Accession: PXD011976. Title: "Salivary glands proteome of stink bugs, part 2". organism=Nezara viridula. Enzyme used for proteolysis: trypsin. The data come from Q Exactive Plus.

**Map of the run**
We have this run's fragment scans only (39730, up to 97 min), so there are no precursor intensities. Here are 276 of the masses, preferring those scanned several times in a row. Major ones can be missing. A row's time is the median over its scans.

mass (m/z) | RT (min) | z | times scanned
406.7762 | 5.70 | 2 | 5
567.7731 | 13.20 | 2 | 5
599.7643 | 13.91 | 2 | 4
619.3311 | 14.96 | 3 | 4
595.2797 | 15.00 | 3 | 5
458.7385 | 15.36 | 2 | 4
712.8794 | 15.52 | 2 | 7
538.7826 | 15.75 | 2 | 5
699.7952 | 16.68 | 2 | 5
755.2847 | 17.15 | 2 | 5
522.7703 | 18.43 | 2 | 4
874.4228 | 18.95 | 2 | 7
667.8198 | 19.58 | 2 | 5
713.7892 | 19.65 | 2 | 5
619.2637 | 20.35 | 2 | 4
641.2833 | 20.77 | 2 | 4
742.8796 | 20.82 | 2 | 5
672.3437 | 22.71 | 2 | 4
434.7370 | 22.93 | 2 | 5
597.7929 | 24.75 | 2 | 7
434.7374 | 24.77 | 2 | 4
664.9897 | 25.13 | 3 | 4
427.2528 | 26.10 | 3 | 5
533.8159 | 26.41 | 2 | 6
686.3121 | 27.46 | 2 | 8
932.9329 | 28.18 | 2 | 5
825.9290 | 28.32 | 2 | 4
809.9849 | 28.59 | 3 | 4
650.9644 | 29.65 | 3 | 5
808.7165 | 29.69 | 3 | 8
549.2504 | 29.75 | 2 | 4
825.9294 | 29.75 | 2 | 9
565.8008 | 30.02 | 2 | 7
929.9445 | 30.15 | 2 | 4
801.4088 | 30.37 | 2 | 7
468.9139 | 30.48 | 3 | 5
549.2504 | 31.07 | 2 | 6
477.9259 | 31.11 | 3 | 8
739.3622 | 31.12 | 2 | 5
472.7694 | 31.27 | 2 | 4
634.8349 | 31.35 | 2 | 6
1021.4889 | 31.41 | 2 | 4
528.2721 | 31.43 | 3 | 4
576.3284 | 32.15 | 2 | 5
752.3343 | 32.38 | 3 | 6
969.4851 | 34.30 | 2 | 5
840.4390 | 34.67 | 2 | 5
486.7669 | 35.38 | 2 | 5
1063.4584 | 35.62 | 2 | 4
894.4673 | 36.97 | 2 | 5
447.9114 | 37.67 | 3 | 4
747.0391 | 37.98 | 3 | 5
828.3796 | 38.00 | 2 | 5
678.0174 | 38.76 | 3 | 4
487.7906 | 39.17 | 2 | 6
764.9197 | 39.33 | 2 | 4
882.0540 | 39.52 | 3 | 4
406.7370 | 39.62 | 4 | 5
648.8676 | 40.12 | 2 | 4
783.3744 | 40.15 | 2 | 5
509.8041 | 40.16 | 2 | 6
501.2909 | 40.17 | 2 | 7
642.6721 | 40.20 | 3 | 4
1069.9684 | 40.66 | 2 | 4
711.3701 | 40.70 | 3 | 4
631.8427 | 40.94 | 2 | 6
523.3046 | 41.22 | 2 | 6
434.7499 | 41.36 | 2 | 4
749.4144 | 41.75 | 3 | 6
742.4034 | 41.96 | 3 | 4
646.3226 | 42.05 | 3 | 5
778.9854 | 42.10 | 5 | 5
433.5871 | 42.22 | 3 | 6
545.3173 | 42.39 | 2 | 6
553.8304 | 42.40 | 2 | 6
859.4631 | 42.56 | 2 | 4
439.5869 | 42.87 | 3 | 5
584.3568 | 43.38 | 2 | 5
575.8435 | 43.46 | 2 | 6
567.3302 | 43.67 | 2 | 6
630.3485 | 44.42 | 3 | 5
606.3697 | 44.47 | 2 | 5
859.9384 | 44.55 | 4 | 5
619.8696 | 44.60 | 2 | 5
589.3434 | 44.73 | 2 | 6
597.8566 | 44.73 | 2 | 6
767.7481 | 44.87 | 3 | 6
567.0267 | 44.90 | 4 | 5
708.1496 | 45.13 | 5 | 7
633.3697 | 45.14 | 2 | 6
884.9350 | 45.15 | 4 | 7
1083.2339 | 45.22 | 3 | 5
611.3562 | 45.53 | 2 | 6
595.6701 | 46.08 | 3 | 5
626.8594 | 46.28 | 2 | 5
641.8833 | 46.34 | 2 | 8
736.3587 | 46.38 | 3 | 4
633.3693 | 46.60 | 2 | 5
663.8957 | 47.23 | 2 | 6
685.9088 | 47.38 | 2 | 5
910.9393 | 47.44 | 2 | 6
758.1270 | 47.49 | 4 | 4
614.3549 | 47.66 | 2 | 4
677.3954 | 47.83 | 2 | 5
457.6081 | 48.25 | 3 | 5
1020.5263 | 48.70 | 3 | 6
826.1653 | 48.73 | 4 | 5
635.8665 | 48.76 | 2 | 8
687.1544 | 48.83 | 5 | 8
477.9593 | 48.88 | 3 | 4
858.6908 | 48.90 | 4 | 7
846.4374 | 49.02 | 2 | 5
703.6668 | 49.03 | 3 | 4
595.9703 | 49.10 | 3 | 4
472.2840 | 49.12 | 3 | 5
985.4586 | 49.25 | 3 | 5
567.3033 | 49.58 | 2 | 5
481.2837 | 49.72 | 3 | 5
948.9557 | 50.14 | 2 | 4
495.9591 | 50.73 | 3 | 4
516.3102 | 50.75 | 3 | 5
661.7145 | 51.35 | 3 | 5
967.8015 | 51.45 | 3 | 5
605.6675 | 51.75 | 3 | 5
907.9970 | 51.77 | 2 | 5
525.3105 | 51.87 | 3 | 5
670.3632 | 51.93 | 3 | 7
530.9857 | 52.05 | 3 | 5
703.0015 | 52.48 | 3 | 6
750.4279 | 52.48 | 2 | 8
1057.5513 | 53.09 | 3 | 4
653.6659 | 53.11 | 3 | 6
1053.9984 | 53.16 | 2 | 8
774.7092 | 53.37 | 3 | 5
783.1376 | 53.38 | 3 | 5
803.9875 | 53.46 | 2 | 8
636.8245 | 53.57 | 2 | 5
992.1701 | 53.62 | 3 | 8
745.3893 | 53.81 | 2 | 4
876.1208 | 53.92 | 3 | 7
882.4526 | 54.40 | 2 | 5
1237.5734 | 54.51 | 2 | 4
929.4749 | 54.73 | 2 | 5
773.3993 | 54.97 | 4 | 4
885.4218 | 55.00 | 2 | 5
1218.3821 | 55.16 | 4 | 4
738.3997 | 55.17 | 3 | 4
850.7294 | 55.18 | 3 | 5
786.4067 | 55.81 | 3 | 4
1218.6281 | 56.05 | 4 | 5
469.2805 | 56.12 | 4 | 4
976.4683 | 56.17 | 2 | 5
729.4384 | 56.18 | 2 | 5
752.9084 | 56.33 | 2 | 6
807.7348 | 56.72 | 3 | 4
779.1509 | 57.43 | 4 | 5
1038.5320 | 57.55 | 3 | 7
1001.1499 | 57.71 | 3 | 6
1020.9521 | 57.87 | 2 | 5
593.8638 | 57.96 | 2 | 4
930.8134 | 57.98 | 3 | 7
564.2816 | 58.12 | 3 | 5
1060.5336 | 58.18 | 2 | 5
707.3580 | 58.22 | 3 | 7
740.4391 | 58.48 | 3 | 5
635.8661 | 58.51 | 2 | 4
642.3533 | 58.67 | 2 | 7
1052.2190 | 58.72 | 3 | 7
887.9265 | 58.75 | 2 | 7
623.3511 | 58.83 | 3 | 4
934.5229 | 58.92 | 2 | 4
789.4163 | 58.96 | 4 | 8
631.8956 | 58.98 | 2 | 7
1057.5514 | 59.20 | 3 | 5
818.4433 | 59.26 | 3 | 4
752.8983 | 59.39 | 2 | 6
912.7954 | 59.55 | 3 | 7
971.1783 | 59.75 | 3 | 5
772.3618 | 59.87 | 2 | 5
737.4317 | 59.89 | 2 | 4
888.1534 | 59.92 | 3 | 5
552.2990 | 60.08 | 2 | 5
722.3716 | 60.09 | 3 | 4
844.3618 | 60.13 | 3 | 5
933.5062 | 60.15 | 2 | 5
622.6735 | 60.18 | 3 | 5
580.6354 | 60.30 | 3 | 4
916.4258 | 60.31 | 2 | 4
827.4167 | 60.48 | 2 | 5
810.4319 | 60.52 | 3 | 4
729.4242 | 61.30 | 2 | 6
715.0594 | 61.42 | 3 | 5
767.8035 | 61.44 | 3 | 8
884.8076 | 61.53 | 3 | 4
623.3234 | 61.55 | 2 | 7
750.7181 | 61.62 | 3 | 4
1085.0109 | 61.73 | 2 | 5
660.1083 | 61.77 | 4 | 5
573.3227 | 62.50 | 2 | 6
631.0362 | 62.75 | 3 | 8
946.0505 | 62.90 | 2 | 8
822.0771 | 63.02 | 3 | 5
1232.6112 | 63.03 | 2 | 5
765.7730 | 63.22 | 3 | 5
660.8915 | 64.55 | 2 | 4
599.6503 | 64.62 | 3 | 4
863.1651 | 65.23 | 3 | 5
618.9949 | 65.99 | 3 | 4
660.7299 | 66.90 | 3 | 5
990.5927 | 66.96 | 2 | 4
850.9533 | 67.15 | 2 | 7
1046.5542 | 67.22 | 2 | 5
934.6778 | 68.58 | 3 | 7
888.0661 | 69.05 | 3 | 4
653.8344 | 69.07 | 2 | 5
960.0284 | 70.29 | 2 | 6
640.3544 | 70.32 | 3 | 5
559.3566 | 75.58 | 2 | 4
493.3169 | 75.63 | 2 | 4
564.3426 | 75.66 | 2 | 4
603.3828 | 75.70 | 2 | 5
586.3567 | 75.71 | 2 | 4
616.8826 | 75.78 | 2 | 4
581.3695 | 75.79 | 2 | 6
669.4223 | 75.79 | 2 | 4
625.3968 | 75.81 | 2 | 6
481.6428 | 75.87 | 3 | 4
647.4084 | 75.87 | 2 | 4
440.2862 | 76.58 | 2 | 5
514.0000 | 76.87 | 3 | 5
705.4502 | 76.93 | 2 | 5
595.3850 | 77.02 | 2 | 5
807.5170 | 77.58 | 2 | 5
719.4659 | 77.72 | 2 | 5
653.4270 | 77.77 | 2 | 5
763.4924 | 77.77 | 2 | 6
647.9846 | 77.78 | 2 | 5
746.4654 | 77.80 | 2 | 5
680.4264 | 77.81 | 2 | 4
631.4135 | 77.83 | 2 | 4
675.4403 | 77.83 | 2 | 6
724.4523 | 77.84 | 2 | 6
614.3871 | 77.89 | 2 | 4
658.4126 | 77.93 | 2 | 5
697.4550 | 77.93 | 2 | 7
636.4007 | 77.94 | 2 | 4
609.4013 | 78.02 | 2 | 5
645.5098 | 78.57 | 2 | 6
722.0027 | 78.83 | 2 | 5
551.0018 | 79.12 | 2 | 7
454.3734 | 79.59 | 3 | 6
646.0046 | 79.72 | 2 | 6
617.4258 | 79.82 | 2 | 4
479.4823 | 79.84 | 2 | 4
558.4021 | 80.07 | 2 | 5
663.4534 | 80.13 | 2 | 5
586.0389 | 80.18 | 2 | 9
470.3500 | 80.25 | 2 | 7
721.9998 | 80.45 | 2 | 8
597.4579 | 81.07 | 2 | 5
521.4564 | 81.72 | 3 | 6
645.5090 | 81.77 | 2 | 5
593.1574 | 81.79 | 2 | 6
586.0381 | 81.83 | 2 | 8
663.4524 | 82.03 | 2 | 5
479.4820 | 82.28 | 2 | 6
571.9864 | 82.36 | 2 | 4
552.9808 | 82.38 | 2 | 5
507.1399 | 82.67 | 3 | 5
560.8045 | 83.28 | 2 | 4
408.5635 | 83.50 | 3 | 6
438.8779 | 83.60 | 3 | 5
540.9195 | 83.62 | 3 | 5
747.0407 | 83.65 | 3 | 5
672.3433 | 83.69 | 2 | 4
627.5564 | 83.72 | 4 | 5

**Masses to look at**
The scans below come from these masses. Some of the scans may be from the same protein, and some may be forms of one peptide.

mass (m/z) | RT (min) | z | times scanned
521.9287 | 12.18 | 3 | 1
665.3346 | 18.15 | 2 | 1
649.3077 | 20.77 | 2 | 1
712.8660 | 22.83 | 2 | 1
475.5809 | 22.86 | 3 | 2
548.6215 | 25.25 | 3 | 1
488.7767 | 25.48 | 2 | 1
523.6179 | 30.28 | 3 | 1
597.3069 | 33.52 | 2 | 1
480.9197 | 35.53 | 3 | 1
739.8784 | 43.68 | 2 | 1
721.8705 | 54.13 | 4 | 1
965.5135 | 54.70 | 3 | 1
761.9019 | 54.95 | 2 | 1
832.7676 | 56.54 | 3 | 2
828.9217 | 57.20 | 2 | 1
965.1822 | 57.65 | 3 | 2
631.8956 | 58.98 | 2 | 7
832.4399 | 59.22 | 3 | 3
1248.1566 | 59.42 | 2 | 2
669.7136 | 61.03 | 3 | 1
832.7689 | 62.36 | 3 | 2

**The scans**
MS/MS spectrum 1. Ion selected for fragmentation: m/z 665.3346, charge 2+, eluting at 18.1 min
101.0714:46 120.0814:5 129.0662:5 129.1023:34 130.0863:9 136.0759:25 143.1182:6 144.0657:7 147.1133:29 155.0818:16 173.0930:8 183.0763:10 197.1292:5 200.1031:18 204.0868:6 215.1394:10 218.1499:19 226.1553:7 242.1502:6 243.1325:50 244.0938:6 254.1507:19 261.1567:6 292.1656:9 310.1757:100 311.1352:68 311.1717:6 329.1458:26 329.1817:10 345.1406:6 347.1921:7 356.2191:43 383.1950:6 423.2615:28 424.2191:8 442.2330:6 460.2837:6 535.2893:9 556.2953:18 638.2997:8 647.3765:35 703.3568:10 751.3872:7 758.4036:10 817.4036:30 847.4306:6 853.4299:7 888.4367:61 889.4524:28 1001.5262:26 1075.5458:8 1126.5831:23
Interpretation: EAQLANNEIEAK
Posterior probability: 99%
Competing matches: none in contention
From: Clustered mitochondria protein homolog (NEZAVI_LOCUS8848, A0A9P0HCP3)
Fragment annotation: 101.0714 [Q immonium] | 129.1023 [y1-H2O] | 130.0863 [y1-NH3] | 147.1133 [y1] | 173.0930 [a2] | 183.0763 [b2-H2O] | 218.1499 [y2] | 311.1352 [b3-H2O] | 329.1458 [b3] | 329.1817 [y3-H2O] | 347.1921 [y3] | 424.2191 [b4-H2O] | 442.2330 [b4] | 460.2837 [y4] | 556.2953 [y10-H2O++] | 703.3568 [y6] | 817.4036 [y7] | 888.4367 [y8] | 1001.5262 [y9]

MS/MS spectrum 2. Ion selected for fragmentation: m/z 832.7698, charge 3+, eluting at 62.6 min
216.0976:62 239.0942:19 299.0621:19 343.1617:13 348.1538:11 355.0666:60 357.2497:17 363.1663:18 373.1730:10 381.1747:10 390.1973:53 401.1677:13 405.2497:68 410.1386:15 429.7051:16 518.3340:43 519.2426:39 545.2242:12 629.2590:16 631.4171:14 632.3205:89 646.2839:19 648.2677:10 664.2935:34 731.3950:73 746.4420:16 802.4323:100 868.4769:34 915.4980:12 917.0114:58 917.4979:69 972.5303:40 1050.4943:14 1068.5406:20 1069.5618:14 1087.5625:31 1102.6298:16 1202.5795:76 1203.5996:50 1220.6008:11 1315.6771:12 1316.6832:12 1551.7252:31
Interpretation: TNFEATPPPILIDN[Deamidated]GLAVLENEK
Posterior probability: 99%
Competing matches: none in contention
From: Chloride intracellular channel (NEZAVI_LOCUS15233, A0A9P0HUD2)
Fragment annotation: 216.0976 [b2] | 348.1538 [FEA internal] | 363.1663 [b3] | 373.1730 [y3-NH3] | 390.1973 [y3] | 401.1677 [IDN[Deamidated]G internal] | 405.2497 [PPPI internal] | 518.3340 [PPPIL internal] | 519.2426 [y4] | 631.4171 [PPPILI internal] | 632.3205 [y5] | 646.2839 [b6-H2O] | 664.2935 [b6] | 731.3950 [y6] | 802.4323 [y7] | 868.4769 [y16++] | 915.4980 [y8] | 917.0114 [y17++] | 972.5303 [y9] | 1068.5406 [b10] | 1069.5618 [y10-H2O] | 1087.5625 [y10] | 1202.5795 [y11] | 1315.6771 [y12] | 1316.6832 [y12 13C]

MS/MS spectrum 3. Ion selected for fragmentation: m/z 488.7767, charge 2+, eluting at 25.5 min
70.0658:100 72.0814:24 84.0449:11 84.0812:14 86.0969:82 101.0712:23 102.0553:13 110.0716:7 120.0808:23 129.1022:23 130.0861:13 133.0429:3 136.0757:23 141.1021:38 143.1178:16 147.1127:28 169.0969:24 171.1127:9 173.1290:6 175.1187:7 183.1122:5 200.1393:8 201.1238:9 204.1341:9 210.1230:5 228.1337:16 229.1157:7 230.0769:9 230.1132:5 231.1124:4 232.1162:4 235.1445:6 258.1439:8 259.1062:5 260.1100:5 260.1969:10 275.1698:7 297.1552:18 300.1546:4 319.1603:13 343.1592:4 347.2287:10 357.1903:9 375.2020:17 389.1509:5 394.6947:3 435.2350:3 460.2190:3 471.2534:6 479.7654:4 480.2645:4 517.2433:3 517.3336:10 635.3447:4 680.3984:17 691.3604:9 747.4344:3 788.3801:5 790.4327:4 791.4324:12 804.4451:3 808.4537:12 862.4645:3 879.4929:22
Interpretation: PAQYGISLK
Posterior probability: 99%
Competing matches: none in contention
From: Calcium-transporting ATPase (NEZAVI_LOCUS3670, A0A9P0E8S9)
Fragment annotation: 70.0658 [P immonium] | 84.0449 [Q-NH3 immonium] | 84.0812 [K-NH3 immonium] | 86.0969 [L/I immonium] | 101.0712 [Q immonium] | 129.1022 [y1-H2O] | 130.0861 [y1-NH3] | 136.0757 [Y immonium] | 141.1021 [a2] | 143.1178 [GI-CO internal] | 147.1127 [y1] | 169.0969 [b2] | 171.1127 [GI internal] | 173.1290 [IS-CO internal] | 183.1122 [IS-H2O internal] | 201.1238 [IS internal] | 258.1439 [GIS internal] | 260.1969 [y2] | 297.1552 [b3] | 347.2287 [y3] | 460.2190 [b4] | 480.2645 [p-NH3++] | 517.2433 [b5] | 517.3336 [y5] | 680.3984 [y6] | 791.4324 [y7-NH3] | 808.4537 [y7] | 862.4645 [y8-NH3] | 879.4929 [y8]

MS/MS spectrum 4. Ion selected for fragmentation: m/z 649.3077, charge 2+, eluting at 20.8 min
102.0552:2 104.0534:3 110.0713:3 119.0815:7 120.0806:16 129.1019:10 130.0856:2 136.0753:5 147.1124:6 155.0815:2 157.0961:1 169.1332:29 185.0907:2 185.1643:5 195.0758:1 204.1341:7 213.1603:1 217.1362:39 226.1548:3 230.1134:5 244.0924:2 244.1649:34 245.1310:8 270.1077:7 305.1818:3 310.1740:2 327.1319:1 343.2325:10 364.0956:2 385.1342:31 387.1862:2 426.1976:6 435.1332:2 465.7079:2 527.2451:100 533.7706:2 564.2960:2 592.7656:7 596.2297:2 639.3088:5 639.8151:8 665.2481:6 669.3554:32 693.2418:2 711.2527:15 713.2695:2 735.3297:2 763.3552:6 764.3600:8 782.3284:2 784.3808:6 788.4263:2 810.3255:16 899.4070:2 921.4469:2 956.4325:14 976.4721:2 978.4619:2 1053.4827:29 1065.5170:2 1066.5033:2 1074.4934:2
Interpretation: IMPGDDPNDVPK
Posterior probability: 99%
Competing matches: none in contention
From: Calcium-transporting ATPase (NEZAVI_LOCUS3670, A0A9P0E8S9)
Fragment annotation: 104.0534 [M immonium] | 129.1019 [y1-H2O] | 130.0856 [y1-NH3] | 147.1124 [y1] | 155.0815 [PG internal] | 217.1362 [a2] | 226.1548 [y2-H2O] | 244.1649 [y2] | 245.1310 [b2] | 270.1077 [PGD internal] | 327.1319 [DPN internal] | 343.2325 [y3] | 385.1342 [PGDD internal] | 426.1976 [PNDV internal] | 527.2451 [y10++] | 592.7656 [y11++] | 596.2297 [PGDDPN internal] | 669.3554 [y6] | 784.3808 [y7] | 899.4070 [y8] | 956.4325 [y9] | 1053.4827 [y10]

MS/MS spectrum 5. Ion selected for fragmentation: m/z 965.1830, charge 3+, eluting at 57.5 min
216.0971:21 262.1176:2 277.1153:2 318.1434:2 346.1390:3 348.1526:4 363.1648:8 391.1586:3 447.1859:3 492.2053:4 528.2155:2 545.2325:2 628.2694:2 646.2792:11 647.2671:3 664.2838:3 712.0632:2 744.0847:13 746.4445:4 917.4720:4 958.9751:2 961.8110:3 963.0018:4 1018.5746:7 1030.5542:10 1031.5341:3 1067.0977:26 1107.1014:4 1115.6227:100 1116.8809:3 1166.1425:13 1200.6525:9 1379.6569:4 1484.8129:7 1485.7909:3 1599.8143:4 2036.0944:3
Against scan 2, the neutral mass is about 397.24 Da heavier. Recurring here: that scan's b2, b3 and b6. Shifted by that mass, divided by the ion's charge: that scan's y10 to 1484.8129 (y13 here), y11 to 1599.8143 (y14 here), y16++ to 1067.0977 (y19++ here), y17++ to 1115.6227 (y20++ here).
Interpretation: TNFEATPPPILIDNGLAVLENEKIER
Posterior probability: 90%
Competing matches: none in contention
From: Chloride intracellular channel (NEZAVI_LOCUS15233, A0A9P0HUD2)
Fragment annotation: 216.0971 [b2] | 262.1176 [NF internal] | 277.1153 [FE internal] | 346.1390 [b3-NH3] | 348.1526 [FEA internal] | 363.1648 [b3] | 391.1586 [NFE internal] | 492.2053 [b4] | 545.2325 [b5-H2O] | 646.2792 [b6-H2O] | 647.2671 [b6-NH3] | 664.2838 [b6] | 917.4720 [y7] | 1018.5746 [y18++] | 1030.5542 [y8] | 1067.0977 [y19++] | 1107.1014 [y20-NH3++] | 1115.6227 [y20++] | 1166.1425 [y21++] | 1200.6525 [y10] | 1484.8129 [y13] | 1599.8143 [y14]

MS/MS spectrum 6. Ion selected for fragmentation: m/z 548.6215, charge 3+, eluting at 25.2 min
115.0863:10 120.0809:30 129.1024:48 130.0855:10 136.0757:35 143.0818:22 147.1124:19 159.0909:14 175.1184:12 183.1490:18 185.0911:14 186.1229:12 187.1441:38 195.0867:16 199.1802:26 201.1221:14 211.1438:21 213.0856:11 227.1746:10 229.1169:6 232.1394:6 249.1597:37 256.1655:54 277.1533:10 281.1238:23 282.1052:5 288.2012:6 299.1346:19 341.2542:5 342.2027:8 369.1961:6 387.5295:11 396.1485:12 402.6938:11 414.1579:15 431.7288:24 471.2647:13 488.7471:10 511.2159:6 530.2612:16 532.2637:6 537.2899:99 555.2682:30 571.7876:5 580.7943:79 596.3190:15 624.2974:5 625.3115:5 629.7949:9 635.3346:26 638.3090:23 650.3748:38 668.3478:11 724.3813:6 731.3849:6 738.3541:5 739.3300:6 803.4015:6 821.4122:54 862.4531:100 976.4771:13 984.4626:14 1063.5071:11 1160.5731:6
Interpretation: AAIIDPSNPDIPHQR
Posterior probability: 99%
Competing matches: none in contention
From: Mitochondrial import receptor subunit TOM70 (NEZAVI_LOCUS15402, A0A9P0MXE0)
Fragment annotation: 115.0863 [a2] | 143.0818 [b2] | 175.1184 [y1] | 183.1490 [IP-CO internal] | 185.0911 [PS internal] | 199.1802 [II-CO internal] | 201.1221 [ID-CO internal] | 211.1438 [IP internal] | 213.0856 [DP internal] | 227.1746 [II internal] | 229.1169 [ID internal] | 256.1655 [b3] | 281.1238 [PSN-H2O internal] | 299.1346 [PSN internal] | 342.2027 [IID internal] | 414.1579 [DPSN internal] | 431.7288 [y7++] | 488.7471 [y8++] | 511.2159 [PSNPD internal] | 532.2637 [y9++] | 537.2899 [y4] | 571.7876 [y10-H2O++] | 580.7943 [y10++] | 624.2974 [PSNPDI internal] | 629.7949 [y11-NH3++] | 638.3090 [y11++] | 650.3748 [y5] | 862.4531 [y7] | 976.4771 [y8] | 1063.5071 [y9] | 1160.5731 [y10]

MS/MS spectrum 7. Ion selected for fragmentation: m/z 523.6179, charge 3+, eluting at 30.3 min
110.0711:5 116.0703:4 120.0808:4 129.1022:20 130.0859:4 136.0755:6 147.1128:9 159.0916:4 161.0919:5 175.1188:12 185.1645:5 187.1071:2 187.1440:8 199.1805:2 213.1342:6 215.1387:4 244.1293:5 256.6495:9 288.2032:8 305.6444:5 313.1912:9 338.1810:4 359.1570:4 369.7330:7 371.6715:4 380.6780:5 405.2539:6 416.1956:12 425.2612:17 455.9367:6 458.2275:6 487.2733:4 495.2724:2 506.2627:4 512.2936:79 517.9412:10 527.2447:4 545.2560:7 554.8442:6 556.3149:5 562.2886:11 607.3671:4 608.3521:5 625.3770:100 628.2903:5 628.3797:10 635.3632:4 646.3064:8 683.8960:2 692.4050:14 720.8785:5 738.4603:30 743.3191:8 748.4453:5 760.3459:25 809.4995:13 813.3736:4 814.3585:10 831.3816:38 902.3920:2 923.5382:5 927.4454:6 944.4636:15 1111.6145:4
Interpretation: KDDVSTNALLSHLR
Posterior probability: 99%
Competing matches: none in contention
From: Chloride intracellular channel (NEZAVI_LOCUS15233, A0A9P0HUD2)
Fragment annotation: 110.0711 [H immonium] | 175.1188 [y1] | 187.1071 [VS internal] | 213.1342 [y3++] | 244.1293 [b2] | 256.6495 [y4++] | 288.2032 [y2] | 313.1912 [y5++] | 338.1810 [LSH internal] | 359.1570 [b3] | 369.7330 [y6++] | 371.6715 [b7-H2O++] | 380.6780 [b7++] | 405.2539 [y7++] | 416.1956 [b8++] | 425.2612 [y3] | 458.2275 [b4] | 495.2724 [y4-NH3] | 512.2936 [y4] | 517.9412 [p-NH3+++] | 527.2447 [b5-H2O] | 545.2560 [b5] | 556.3149 [y10++] | 607.3671 [y5-H2O] | 608.3521 [y5-NH3] | 625.3770 [y5] | 628.2903 [b6-H2O] | 646.3064 [b6] | 720.8785 [y13++] | 738.4603 [y6] | 743.3191 [b7-NH3] | 760.3459 [b7] | 809.4995 [y7] | 813.3736 [b8-H2O] | 814.3585 [b8-NH3] | 831.3816 [b8] | 923.5382 [y8] | 927.4454 [b9-NH3] | 944.4636 [b9] | 1111.6145 [y10]

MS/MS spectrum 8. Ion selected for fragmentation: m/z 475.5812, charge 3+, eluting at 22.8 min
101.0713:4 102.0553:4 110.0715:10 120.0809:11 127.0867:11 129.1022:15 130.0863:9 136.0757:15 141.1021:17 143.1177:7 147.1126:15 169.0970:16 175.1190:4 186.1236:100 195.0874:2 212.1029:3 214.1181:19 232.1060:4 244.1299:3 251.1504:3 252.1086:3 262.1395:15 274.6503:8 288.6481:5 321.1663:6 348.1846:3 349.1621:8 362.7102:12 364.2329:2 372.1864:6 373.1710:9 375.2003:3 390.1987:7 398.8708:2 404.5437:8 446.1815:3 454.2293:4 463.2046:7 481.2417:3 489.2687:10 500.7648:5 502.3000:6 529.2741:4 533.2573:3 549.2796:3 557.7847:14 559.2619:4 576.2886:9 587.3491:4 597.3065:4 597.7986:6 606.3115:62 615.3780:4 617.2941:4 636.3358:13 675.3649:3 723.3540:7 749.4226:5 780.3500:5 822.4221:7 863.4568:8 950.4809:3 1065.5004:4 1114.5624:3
Interpretation: NVPGGHNLFVQDK
Posterior probability: 99%
Competing matches: none in contention
From: Chloride intracellular channel (NEZAVI_LOCUS15233, A0A9P0HUD2)
Fragment annotation: 101.0713 [Q immonium] | 110.0715 [H immonium] | 120.0809 [F immonium] | 129.1022 [y1-H2O] | 130.0863 [y1-NH3] | 147.1126 [y1] | 186.1236 [a2] | 195.0874 [GH internal] | 212.1029 [PGG internal] | 214.1181 [b2] | 244.1299 [y2-H2O] | 252.1086 [HN internal] | 262.1395 [y2] | 349.1621 [PGGH internal] | 372.1864 [y3-H2O] | 373.1710 [y3-NH3] | 375.2003 [NLF internal] | 390.1987 [y3] | 404.5437 [y11+++] | 463.2046 [PGGHN internal] | 489.2687 [y4] | 500.7648 [y8++] | 529.2741 [y9++] | 557.7847 [y10++] | 576.2886 [PGGHNL internal] | 597.3065 [y11-H2O++] | 597.7986 [y11-NH3++] | 606.3115 [y11++] | 636.3358 [y5] | 749.4226 [y6] | 863.4568 [y7] | 1114.5624 [y10]

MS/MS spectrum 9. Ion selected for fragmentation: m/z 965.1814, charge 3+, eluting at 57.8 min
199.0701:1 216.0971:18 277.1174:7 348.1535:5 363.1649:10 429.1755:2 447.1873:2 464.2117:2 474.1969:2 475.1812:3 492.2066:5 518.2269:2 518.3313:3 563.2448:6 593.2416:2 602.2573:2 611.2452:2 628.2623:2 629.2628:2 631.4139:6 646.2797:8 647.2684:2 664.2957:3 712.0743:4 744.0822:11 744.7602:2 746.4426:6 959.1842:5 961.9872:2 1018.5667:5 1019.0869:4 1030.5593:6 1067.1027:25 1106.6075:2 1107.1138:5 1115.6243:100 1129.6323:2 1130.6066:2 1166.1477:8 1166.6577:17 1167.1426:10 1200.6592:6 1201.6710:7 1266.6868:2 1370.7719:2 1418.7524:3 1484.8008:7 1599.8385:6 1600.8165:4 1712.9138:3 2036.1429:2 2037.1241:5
Same precursor as scan 5 and at about the same time. The peaks in common include that scan's y8, y10, y13, y14, y18++, y19++, y20++ and y21++.
Interpretation: TNFEATPPPILIDNGLAVLENEKIER
Posterior probability: 99%
Competing matches: none in contention
From: Chloride intracellular channel (NEZAVI_LOCUS15233, A0A9P0HUD2)
Fragment annotation: 199.0701 [b2-NH3] | 216.0971 [b2] | 277.1174 [FE internal] | 348.1535 [FEA internal] | 363.1649 [b3] | 464.2117 [a4] | 474.1969 [b4-H2O] | 475.1812 [b4-NH3] | 492.2066 [b4] | 518.3313 [PPPIL internal] | 563.2448 [b5] | 631.4139 [PPPILI internal] | 646.2797 [b6-H2O] | 647.2684 [b6-NH3] | 664.2957 [b6] | 959.1842 [p-H2O+++] | 1018.5667 [y18++] | 1030.5593 [y8] | 1067.1027 [y19++] | 1106.6075 [y20-H2O++] | 1107.1138 [y20-NH3++] | 1115.6243 [y20++] | 1129.6323 [y9] | 1166.1477 [y21++] | 1166.6577 [y21++ 13C] | 1200.6592 [y10] | 1201.6710 [y22++] | 1370.7719 [y12] | 1484.8008 [y13] | 1599.8385 [y14] | 1712.9138 [y15] | 2036.1429 [y18]

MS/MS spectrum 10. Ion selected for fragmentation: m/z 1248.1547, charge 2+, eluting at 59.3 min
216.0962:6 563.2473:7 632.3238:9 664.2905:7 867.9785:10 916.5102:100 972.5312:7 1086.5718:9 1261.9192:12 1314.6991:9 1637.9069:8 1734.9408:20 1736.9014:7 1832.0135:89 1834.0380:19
Compared with scan 2, this peptide measures about 0.99 Da lighter. Recurring here: scan 2's b2, b6, y5 and y9. Moved by the same mass, divided by the ion's charge: that scan's y10 to 1086.5718, y12 to 1314.6991, y16++ to 867.9785, y17++ to 916.5102.
Interpretation: TNFEATPPPILIDNGLAVLENEK
Posterior probability: 90%
Competing matches: none in contention
From: Chloride intracellular channel (NEZAVI_LOCUS15233, A0A9P0HUD2)
Fragment annotation: 216.0962 [b2] | 563.2473 [b5] | 632.3238 [y5] | 664.2905 [b6] | 867.9785 [y16++] | 916.5102 [y17++] | 972.5312 [y9] | 1086.5718 [y10] | 1314.6991 [y12] | 1637.9069 [y15] | 1734.9408 [y16] | 1832.0135 [y17]

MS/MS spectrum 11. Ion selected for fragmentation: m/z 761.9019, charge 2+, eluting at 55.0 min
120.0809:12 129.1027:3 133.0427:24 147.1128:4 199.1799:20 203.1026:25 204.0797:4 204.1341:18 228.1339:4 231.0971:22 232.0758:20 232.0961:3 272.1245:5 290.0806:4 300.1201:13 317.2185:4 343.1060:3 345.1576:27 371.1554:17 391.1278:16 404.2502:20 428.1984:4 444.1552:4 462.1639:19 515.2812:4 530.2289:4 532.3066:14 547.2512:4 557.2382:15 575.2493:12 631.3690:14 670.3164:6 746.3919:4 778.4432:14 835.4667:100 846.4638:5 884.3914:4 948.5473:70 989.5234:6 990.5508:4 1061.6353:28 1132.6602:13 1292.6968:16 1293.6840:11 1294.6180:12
Interpretation: TEC[Carbamidomethyl]ALLGFVQSLGK
Posterior probability: 99%
Competing matches: none in contention
From: Calcium-transporting ATPase (NEZAVI_LOCUS3670, A0A9P0E8S9)
Fragment annotation: 120.0809 [F immonium] | 129.1027 [y1-H2O] | 133.0427 [C(cam) immonium] | 147.1128 [y1] | 203.1026 [a2] | 204.0797 [C[Carbamidomethyl]A-CO internal] | 204.1341 [y2] | 228.1339 [VQ internal] | 231.0971 [b2] | 232.0758 [C[Carbamidomethyl]A internal] | 290.0806 [EC[Carbamidomethyl] internal] | 317.2185 [y3] | 345.1576 [C[Carbamidomethyl]AL internal] | 391.1278 [b3] | 404.2502 [y4] | 444.1552 [b4-H2O] | 462.1639 [b4] | 515.2812 [y5-NH3] | 532.3066 [y5] | 547.2512 [a5] | 557.2382 [b5-H2O] | 575.2493 [b5] | 631.3690 [y6] | 670.3164 [b6-H2O] | 778.4432 [y7] | 835.4667 [y8] | 948.5473 [y9] | 1061.6353 [y10] | 1132.6602 [y11] | 1292.6968 [y12]

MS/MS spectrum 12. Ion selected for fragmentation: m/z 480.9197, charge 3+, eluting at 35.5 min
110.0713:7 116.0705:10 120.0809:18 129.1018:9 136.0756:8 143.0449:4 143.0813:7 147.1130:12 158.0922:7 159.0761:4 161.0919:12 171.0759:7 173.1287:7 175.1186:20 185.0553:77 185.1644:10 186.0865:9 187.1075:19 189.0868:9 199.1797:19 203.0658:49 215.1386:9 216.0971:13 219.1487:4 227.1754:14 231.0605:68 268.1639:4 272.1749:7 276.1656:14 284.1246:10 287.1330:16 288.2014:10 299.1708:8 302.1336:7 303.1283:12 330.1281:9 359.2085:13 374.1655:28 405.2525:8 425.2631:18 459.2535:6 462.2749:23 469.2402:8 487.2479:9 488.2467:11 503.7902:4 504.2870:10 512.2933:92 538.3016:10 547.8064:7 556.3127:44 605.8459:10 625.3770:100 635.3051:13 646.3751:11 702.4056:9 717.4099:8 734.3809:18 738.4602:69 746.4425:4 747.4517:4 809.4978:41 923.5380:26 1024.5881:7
Relative to scan 7, the neutral mass is about 128.09 Da lighter. Shared peaks include that scan's y3, y4, y5, y6, y7, y7++, y8 and y10++. Shifted by that mass: scan 7's b3 to 231.0605 (b2 here), b4 to 330.1281 (b3 here).
Interpretation: DDVSTNALLSHLR
Posterior probability: 99%
Competing matches: none in contention
From: Chloride intracellular channel (NEZAVI_LOCUS15233, A0A9P0HUD2)
Fragment annotation: 110.0713 [H immonium] | 158.0922 [y1-NH3] | 161.0919 [ST-CO internal] | 171.0759 [ST-H2O internal] | 175.1186 [y1] | 186.0865 [NA internal] | 187.1075 [VS internal] | 189.0868 [ST internal] | 199.1797 [LL-CO internal] | 203.0658 [a2] | 216.0971 [TN internal] | 227.1754 [LL internal] | 231.0605 [b2] | 287.1330 [TNA internal] | 288.2014 [y2] | 299.1708 [NAL internal] | 302.1336 [a3] | 303.1283 [STN internal] | 330.1281 [b3] | 374.1655 [STNA internal] | 405.2525 [y7++] | 425.2631 [y3] | 462.2749 [y8++] | 503.7902 [y9-H2O++] | 504.2870 [y9-NH3++] | 512.2933 [y4] | 556.3127 [y10++] | 605.8459 [y11++] | 625.3770 [y5] | 738.4602 [y6] | 809.4978 [y7] | 923.5380 [y8] | 1024.5881 [y9]

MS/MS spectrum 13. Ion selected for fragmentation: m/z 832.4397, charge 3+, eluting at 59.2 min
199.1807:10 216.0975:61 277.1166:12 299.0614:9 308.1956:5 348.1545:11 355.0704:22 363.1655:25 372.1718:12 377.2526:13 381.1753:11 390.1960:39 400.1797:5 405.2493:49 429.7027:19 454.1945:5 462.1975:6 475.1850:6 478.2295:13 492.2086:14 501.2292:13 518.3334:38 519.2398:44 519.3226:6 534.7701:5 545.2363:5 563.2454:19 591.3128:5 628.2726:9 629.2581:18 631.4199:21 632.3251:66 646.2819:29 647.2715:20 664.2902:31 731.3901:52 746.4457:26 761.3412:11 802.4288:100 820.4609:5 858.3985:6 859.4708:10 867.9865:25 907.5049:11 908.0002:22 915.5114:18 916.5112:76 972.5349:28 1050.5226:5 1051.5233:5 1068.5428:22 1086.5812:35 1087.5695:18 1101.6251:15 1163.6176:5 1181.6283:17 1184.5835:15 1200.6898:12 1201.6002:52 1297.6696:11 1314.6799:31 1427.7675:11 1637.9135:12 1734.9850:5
The same neutral mass as scan 10, at another charge and at about the same time. Recurring here: that scan's b6, y5, y9, y10, y12, y15, y16++ and y17++.
Interpretation: TNFEATPPPILIDNGLAVLENEK
Posterior probability: 99%
Competing matches: none in contention
From: Chloride intracellular channel (NEZAVI_LOCUS15233, A0A9P0HUD2)
Fragment annotation: 216.0975 [b2] | 277.1166 [FE internal] | 308.1956 [PPI internal] | 348.1545 [FEA internal] | 363.1655 [b3] | 390.1960 [y3] | 400.1797 [IDNG internal] | 405.2493 [PPPI internal] | 462.1975 [NFEA internal] | 475.1850 [b4-NH3] | 492.2086 [b4] | 501.2292 [y4-H2O] | 518.3334 [PPPIL internal] | 519.2398 [y4] | 545.2363 [b5-H2O] | 563.2454 [b5] | 631.4199 [PPPILI internal] | 632.3251 [y5] | 646.2819 [b6-H2O] | 647.2715 [b6-NH3] | 664.2902 [b6] | 731.3901 [y6] | 761.3412 [b7] | 802.4288 [y7] | 858.3985 [b8] | 859.4708 [y16-NH3++] | 867.9865 [y16++] | 907.5049 [y17-H2O++] | 908.0002 [y17-NH3++] | 915.5114 [y8] | 916.5112 [y17++] | 972.5349 [y9] | 1050.5226 [b10-H2O] | 1051.5233 [b10-NH3] | 1068.5428 [b10] | 1086.5812 [y10] | 1163.6176 [b11-H2O] | 1181.6283 [b11] | 1184.5835 [y11-NH3] | 1201.6002 [y11] | 1297.6696 [y12-NH3] | 1314.6799 [y12] | 1427.7675 [y13] | 1637.9135 [y15] | 1734.9850 [y16]

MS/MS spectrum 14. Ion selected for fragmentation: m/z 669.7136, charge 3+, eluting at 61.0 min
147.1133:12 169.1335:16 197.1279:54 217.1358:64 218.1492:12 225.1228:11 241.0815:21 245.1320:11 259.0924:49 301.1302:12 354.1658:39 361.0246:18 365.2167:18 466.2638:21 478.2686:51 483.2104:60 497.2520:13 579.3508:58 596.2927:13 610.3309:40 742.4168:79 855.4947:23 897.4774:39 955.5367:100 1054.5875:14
Interpretation: MLPVWNLVVPTVVHGAFK
Posterior probability: 85%
Competing matches: none in contention
From: Solute carrier family 25 member 46 (NEZAVI_LOCUS12675, A0A9P0MR73)
Fragment annotation: 147.1133 [y1] | 217.1358 [a2] | 245.1320 [b2] | 365.2167 [y3] | 478.2686 [y9++] | 497.2520 [PVWN internal] | 610.3309 [PVWNL internal] | 955.5367 [y9] | 1054.5875 [y10]

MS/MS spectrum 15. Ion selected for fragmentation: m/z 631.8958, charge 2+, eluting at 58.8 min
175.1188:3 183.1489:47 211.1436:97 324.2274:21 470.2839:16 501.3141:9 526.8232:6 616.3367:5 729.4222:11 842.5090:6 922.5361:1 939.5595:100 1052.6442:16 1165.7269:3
Interpretation: no peptide assigned

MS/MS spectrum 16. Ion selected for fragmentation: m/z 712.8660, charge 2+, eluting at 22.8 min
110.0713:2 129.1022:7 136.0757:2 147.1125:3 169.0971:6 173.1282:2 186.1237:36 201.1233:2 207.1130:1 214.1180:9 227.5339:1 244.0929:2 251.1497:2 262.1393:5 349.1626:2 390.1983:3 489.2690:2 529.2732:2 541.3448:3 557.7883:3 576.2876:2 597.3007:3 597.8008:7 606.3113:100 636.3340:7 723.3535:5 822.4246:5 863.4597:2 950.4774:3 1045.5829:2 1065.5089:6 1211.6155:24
The same neutral mass as scan 8, in a different charge state and at about the same time. Shared peaks include scan 8's y2, y3, y4, y5, y7, y9++, y10++ and y11++.
Interpretation: NVPGGHNLFVQDK
Posterior probability: 99%
Competing matches: none in contention
From: Chloride intracellular channel (NEZAVI_LOCUS15233, A0A9P0HUD2)
Fragment annotation: 110.0713 [H immonium] | 129.1022 [y1-H2O] | 147.1125 [y1] | 186.1237 [a2] | 214.1180 [b2] | 244.0929 [QD internal] | 262.1393 [y2] | 349.1626 [PGGH internal] | 390.1983 [y3] | 489.2690 [y4] | 529.2732 [y9++] | 557.7883 [y10++] | 576.2876 [PGGHNL internal] | 597.3007 [y11-H2O++] | 597.8008 [y11-NH3++] | 606.3113 [y11++] | 636.3340 [y5] | 863.4597 [y7] | 1211.6155 [y11]

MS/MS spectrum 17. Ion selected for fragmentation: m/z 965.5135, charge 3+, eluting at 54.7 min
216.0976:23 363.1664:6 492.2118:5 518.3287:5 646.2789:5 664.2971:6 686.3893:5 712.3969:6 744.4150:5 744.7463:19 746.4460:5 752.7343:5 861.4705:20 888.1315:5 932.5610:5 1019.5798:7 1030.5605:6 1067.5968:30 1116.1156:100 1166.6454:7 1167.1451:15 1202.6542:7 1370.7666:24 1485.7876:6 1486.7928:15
Against scan 5, the neutral mass is about 0.99 Da heavier. Recurring here: scan 5's b2, b3, b4, b6 and y8. Moved by the same mass, divided by the ion's charge: that scan's y13 to 1485.7876, y19++ to 1067.5968, y20++ to 1116.1156, y21++ to 1166.6454.
Interpretation: TNFEATPPPILIDN[Deamidated]GLAVLENEKIER
Posterior probability: 90%
Competing matches: none in contention
From: Chloride intracellular channel (NEZAVI_LOCUS15233, A0A9P0HUD2)
Fragment annotation: 216.0976 [b2] | 363.1664 [b3] | 492.2118 [b4] | 646.2789 [b6-H2O] | 664.2971 [b6] | 1030.5605 [y8] | 1067.5968 [y19++] | 1116.1156 [y20++] | 1166.6454 [y21++] | 1167.1451 [y21++ 13C] | 1370.7666 [y12] | 1485.7876 [y13]

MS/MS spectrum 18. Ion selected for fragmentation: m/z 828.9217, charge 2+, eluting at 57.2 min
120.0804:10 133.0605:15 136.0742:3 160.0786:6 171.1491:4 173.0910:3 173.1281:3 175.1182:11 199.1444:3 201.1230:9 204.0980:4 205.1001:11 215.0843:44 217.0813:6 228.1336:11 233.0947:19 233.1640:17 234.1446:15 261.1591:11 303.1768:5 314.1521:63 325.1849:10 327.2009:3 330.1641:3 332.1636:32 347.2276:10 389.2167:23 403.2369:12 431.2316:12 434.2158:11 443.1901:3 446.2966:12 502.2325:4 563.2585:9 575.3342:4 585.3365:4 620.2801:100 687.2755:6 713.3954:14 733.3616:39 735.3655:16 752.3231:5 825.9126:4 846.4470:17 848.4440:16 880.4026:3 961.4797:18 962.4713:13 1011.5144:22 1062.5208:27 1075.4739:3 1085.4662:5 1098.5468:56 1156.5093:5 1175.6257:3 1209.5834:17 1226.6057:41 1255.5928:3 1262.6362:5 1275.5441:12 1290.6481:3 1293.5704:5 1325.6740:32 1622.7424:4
Interpretation: MTVVQSYIC[Carbamidomethyl]EVLSK
Posterior probability: 99%
Competing matches: none in contention
From: Calcium-transporting ATPase (NEZAVI_LOCUS3670, A0A9P0E8S9)
Fragment annotation: 136.0742 [Y immonium] | 171.1491 [VV-CO internal] | 173.1281 [TV-CO internal] | 199.1444 [VV internal] | 201.1230 [TV internal] | 205.1001 [a2] | 215.0843 [b2-H2O] | 228.1336 [VQ internal] | 233.0947 [b2] | 234.1446 [y2] | 314.1521 [b3-H2O] | 327.2009 [VVQ internal] | 332.1636 [b3] | 347.2276 [y3] | 403.2369 [a4] | 431.2316 [b4] | 446.2966 [y4] | 502.2325 [IC[Carbamidomethyl]EV internal] | 575.3342 [y5] | 735.3655 [y6] | 848.4440 [y7] | 1011.5144 [y8] | 1098.5468 [y9] | 1209.5834 [y10-NH3] | 1226.6057 [y10] | 1293.5704 [b11-NH3] | 1325.6740 [y11]

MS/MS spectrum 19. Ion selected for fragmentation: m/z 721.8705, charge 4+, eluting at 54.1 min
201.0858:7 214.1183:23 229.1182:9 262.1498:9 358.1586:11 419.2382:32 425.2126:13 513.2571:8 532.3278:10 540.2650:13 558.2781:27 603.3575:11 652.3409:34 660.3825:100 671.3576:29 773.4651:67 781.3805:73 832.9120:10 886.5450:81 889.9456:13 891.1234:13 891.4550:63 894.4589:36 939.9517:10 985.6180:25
Interpretation: NVPGGHNLFVQDKEVENLIENLYSR
Posterior probability: 90%
Competing matches: none in contention
From: Chloride intracellular channel (NEZAVI_LOCUS15233, A0A9P0HUD2)
Fragment annotation: 214.1183 [b2] | 262.1498 [y2] | 358.1586 [EVE internal] | 425.2126 [b5] | 652.3409 [y5] | 781.3805 [y6] | 891.1234 [y23+++] | 894.4589 [y7]

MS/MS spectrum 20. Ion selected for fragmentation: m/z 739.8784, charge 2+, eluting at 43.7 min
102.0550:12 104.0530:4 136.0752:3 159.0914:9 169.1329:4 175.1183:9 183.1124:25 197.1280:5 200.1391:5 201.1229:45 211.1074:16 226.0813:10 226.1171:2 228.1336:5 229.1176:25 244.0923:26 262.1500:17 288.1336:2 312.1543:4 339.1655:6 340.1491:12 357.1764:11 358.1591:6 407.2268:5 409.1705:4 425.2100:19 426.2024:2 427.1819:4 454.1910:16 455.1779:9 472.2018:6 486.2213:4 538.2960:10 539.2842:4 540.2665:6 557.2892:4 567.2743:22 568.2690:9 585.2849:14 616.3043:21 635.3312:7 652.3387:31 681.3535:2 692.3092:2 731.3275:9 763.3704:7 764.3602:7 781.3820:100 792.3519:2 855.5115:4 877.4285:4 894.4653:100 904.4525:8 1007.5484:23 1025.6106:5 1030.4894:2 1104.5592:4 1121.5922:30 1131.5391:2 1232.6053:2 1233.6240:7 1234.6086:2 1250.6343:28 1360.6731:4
Against scan 19, this peptide measures about 1405.71 Da lighter. Recurring here: that scan's y2, y5, y6 and y7.
Interpretation: EVENLIENLYSR
Posterior probability: 99%
Competing matches: none in contention
From: Chloride intracellular channel (NEZAVI_LOCUS15233, A0A9P0HUD2)
Fragment annotation: 102.0550 [a1] | 136.0752 [Y immonium] | 175.1183 [y1] | 200.1391 [NL-CO internal] | 201.1229 [a2] | 211.1074 [b2-H2O] | 226.0813 [EN-H2O internal] | 228.1336 [NL internal] | 229.1176 [b2] | 244.0923 [EN internal] | 262.1500 [y2] | 339.1655 [ENL-H2O internal] | 340.1491 [b3-H2O] | 357.1764 [ENL internal] | 358.1591 [b3] | 425.2100 [y3] | 454.1910 [b4-H2O] | 455.1779 [b4-NH3] | 472.2018 [b4] | 538.2960 [y4] | 557.2892 [a5] | 567.2743 [b5-H2O] | 585.2849 [b5] | 652.3387 [y5] | 763.3704 [y6-H2O] | 764.3602 [y6-NH3] | 781.3820 [y6] | 894.4653 [y7] | 1007.5484 [y8] | 1104.5592 [y9-NH3] | 1121.5922 [y9] | 1250.6343 [y10]

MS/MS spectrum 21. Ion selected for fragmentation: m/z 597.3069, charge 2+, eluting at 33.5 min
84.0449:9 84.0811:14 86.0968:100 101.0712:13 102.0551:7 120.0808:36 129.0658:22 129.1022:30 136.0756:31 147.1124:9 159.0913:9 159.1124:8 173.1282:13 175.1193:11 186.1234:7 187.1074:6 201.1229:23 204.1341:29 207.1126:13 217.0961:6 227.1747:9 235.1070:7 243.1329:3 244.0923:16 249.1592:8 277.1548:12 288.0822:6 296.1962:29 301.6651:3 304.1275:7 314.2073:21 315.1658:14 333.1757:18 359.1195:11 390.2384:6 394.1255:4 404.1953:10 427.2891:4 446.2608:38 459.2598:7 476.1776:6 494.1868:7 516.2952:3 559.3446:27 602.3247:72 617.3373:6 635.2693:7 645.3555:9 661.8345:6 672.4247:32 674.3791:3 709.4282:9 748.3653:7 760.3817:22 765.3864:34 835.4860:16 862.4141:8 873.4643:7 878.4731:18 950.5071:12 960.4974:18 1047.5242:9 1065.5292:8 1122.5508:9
Interpretation: AGDDYLILEGK
Posterior probability: 99%
Competing matches: none in contention
From: Calcium-transporting ATPase (NEZAVI_LOCUS3670, A0A9P0E8S9)
Fragment annotation: 84.0449 [E-H2O immonium] | 84.0811 [K-NH3 immonium] | 86.0968 [L/I immonium] | 101.0712 [a2] | 102.0551 [E immonium] | 129.0658 [b2] | 129.1022 [y1-H2O] | 136.0756 [Y immonium] | 147.1124 [y1] | 186.1234 [y2-H2O] | 187.1074 [y2-NH3] | 204.1341 [y2] | 227.1747 [LI internal] | 243.1329 [LE internal] | 244.0923 [b3] | 249.1592 [YL-CO internal] | 277.1548 [YL internal] | 288.0822 [GDD internal] | 315.1658 [y3-H2O] | 333.1757 [y3] | 359.1195 [b4] | 390.2384 [YLI internal] | 394.1255 [DDY internal] | 446.2608 [y4] | 559.3446 [y5] | 635.2693 [b6] | 672.4247 [y6] | 835.4860 [y7] | 950.5071 [y8] | 1047.5242 [y9-H2O]
Likely also present: LSILYPATTGR (2+), giving 175.1193 [y1] | 201.1229 [b2] | 314.2073 [b3] | 427.2891 [b4] | 602.3247 [y6] | 765.3864 [y7] | 878.4731 [y8]

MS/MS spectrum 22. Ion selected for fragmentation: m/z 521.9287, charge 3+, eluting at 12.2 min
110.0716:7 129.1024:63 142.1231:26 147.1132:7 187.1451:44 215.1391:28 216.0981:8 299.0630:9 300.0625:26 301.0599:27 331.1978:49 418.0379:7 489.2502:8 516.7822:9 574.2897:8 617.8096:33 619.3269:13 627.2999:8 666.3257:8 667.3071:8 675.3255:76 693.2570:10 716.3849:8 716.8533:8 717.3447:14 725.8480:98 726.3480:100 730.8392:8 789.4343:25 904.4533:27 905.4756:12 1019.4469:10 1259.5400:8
Interpretation: ITDSDKN[Deamidated]GIC[Carbamidomethyl]KPSK
Posterior probability: 99%
Competing matches: none in contention
From: Mitochondrial import receptor subunit TOM70 (NEZAVI_LOCUS15402, A0A9P0MXE0)
Fragment annotation: 129.1024 [y1-H2O] | 147.1132 [y1] | 187.1451 [a2] | 215.1391 [b2] | 331.1978 [y3] | 516.7822 [y9++] | 574.2897 [y10++] | 617.8096 [y11++] | 619.3269 [y5] | 666.3257 [y12-H2O++] | 675.3255 [y12++] | 716.8533 [y13-H2O++] | 717.3447 [y13-NH3++] | 725.8480 [y13++] | 726.3480 [y13++ 13C] | 789.4343 [y7] | 904.4533 [y8]

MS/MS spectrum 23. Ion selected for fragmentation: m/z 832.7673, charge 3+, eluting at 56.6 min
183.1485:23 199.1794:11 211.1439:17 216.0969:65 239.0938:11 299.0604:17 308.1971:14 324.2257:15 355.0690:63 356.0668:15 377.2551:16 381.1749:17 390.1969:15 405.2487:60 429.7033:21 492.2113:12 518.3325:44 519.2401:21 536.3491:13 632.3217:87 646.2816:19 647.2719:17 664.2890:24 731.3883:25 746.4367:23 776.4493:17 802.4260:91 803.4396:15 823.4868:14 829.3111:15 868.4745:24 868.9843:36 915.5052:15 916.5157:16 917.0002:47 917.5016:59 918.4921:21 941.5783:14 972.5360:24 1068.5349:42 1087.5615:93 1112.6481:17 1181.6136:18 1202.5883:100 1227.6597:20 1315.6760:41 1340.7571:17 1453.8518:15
The same precursor as scan 2, but 6 min earlier. Recurring here: scan 2's y7, y8, y9, y10, y11, y12, y16++ and y17++.
Interpretation: TNFEATPPPILIDN[Deamidated]GLAVLENEK
Posterior probability: 99%
Competing matches: none in contention
From: Chloride intracellular channel (NEZAVI_LOCUS15233, A0A9P0HUD2)
Fragment annotation: 183.1485 [PI-CO internal] | 211.1439 [PI internal] | 216.0969 [b2] | 308.1971 [PPI internal] | 324.2257 [PIL internal] | 390.1969 [y3] | 405.2487 [PPPI internal] | 492.2113 [b4] | 518.3325 [PPPIL internal] | 519.2401 [y4] | 632.3217 [y5] | 646.2816 [b6-H2O] | 647.2719 [b6-NH3] | 664.2890 [b6] | 731.3883 [y6] | 802.4260 [y7] | 868.4745 [y16++] | 915.5052 [y8] | 916.5157 [y8 13C] | 917.0002 [y17++] | 917.5016 [y17++ 13C] | 972.5360 [y9] | 1068.5349 [b10] | 1087.5615 [y10] | 1181.6136 [b11] | 1202.5883 [y11] | 1315.6760 [y12]

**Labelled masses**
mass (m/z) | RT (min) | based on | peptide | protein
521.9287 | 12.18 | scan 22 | ITDSDKN[Deamidated]GIC[Carbamidomethyl]KPSK | Mitochondrial import receptor subunit TOM70 (A0A9P0MXE0)
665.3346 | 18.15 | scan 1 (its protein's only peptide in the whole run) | EAQLANNEIEAK | Clustered mitochondria protein homolog (A0A9P0HCP3) (rests on one peptide)
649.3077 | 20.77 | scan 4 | IMPGDDPNDVPK | Calcium-transporting ATPase (A0A9P0E8S9)
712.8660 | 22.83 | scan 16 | NVPGGHNLFVQDK | Chloride intracellular channel (A0A9P0HUD2)
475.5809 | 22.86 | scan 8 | NVPGGHNLFVQDK | Chloride intracellular channel (A0A9P0HUD2)
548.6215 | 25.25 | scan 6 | AAIIDPSNPDIPHQR | Mitochondrial import receptor subunit TOM70 (A0A9P0MXE0)
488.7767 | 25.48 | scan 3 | PAQYGISLK | Calcium-transporting ATPase (A0A9P0E8S9)
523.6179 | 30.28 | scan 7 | KDDVSTNALLSHLR | Chloride intracellular channel (A0A9P0HUD2)
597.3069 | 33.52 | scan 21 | AGDDYLILEGK | Calcium-transporting ATPase (A0A9P0E8S9)
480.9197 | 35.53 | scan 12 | DDVSTNALLSHLR | Chloride intracellular channel (A0A9P0HUD2)
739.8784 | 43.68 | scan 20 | EVENLIENLYSR | Chloride intracellular channel (A0A9P0HUD2)
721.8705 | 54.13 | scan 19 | NVPGGHNLFVQDKEVENLIENLYSR | Chloride intracellular channel (A0A9P0HUD2)
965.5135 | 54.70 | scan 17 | TNFEATPPPILIDN[Deamidated]GLAVLENEKIER | Chloride intracellular channel (A0A9P0HUD2)
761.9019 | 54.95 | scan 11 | TEC[Carbamidomethyl]ALLGFVQSLGK | Calcium-transporting ATPase (A0A9P0E8S9)
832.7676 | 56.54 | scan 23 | TNFEATPPPILIDN[Deamidated]GLAVLENEK | Chloride intracellular channel (A0A9P0HUD2)
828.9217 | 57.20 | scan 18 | MTVVQSYIC[Carbamidomethyl]EVLSK | Calcium-transporting ATPase (A0A9P0E8S9)
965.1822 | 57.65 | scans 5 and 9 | TNFEATPPPILIDNGLAVLENEKIER | Chloride intracellular channel (A0A9P0HUD2)
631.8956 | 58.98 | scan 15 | not assigned | -
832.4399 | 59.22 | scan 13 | TNFEATPPPILIDNGLAVLENEK | Chloride intracellular channel (A0A9P0HUD2)
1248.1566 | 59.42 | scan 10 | TNFEATPPPILIDNGLAVLENEK | Chloride intracellular channel (A0A9P0HUD2)
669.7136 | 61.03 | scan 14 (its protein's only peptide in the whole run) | MLPVWNLVVPTVVHGAFK | Solute carrier family 25 member 46 (A0A9P0MR73) (rests on one peptide)
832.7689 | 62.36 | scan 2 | TNFEATPPPILIDN[Deamidated]GLAVLENEK | Chloride intracellular channel (A0A9P0HUD2)

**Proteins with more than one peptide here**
- Scans 2, 5, 7, 8, 9, 10, 12, 13, 16, 17, 19, 20 and 23: 7 peptides of Chloride intracellular channel (NEZAVI_LOCUS15233, A0A9P0HUD2). These scans cover residues 30-55, 60-84 and 92-105 of its 215 residues.
- Scans 3, 4, 11, 18 and 21: 5 peptides of Calcium-transporting ATPase (NEZAVI_LOCUS3670, A0A9P0E8S9). These scans cover residues 8-16, 461-474, 504-515, 521-534 and 712-722 of its 1198 residues.
- Scans 6 and 22: 2 peptides of Mitochondrial import receptor subunit TOM70 (NEZAVI_LOCUS15402, A0A9P0MXE0). These scans cover residues 40-53 and 350-364 of its 567 residues.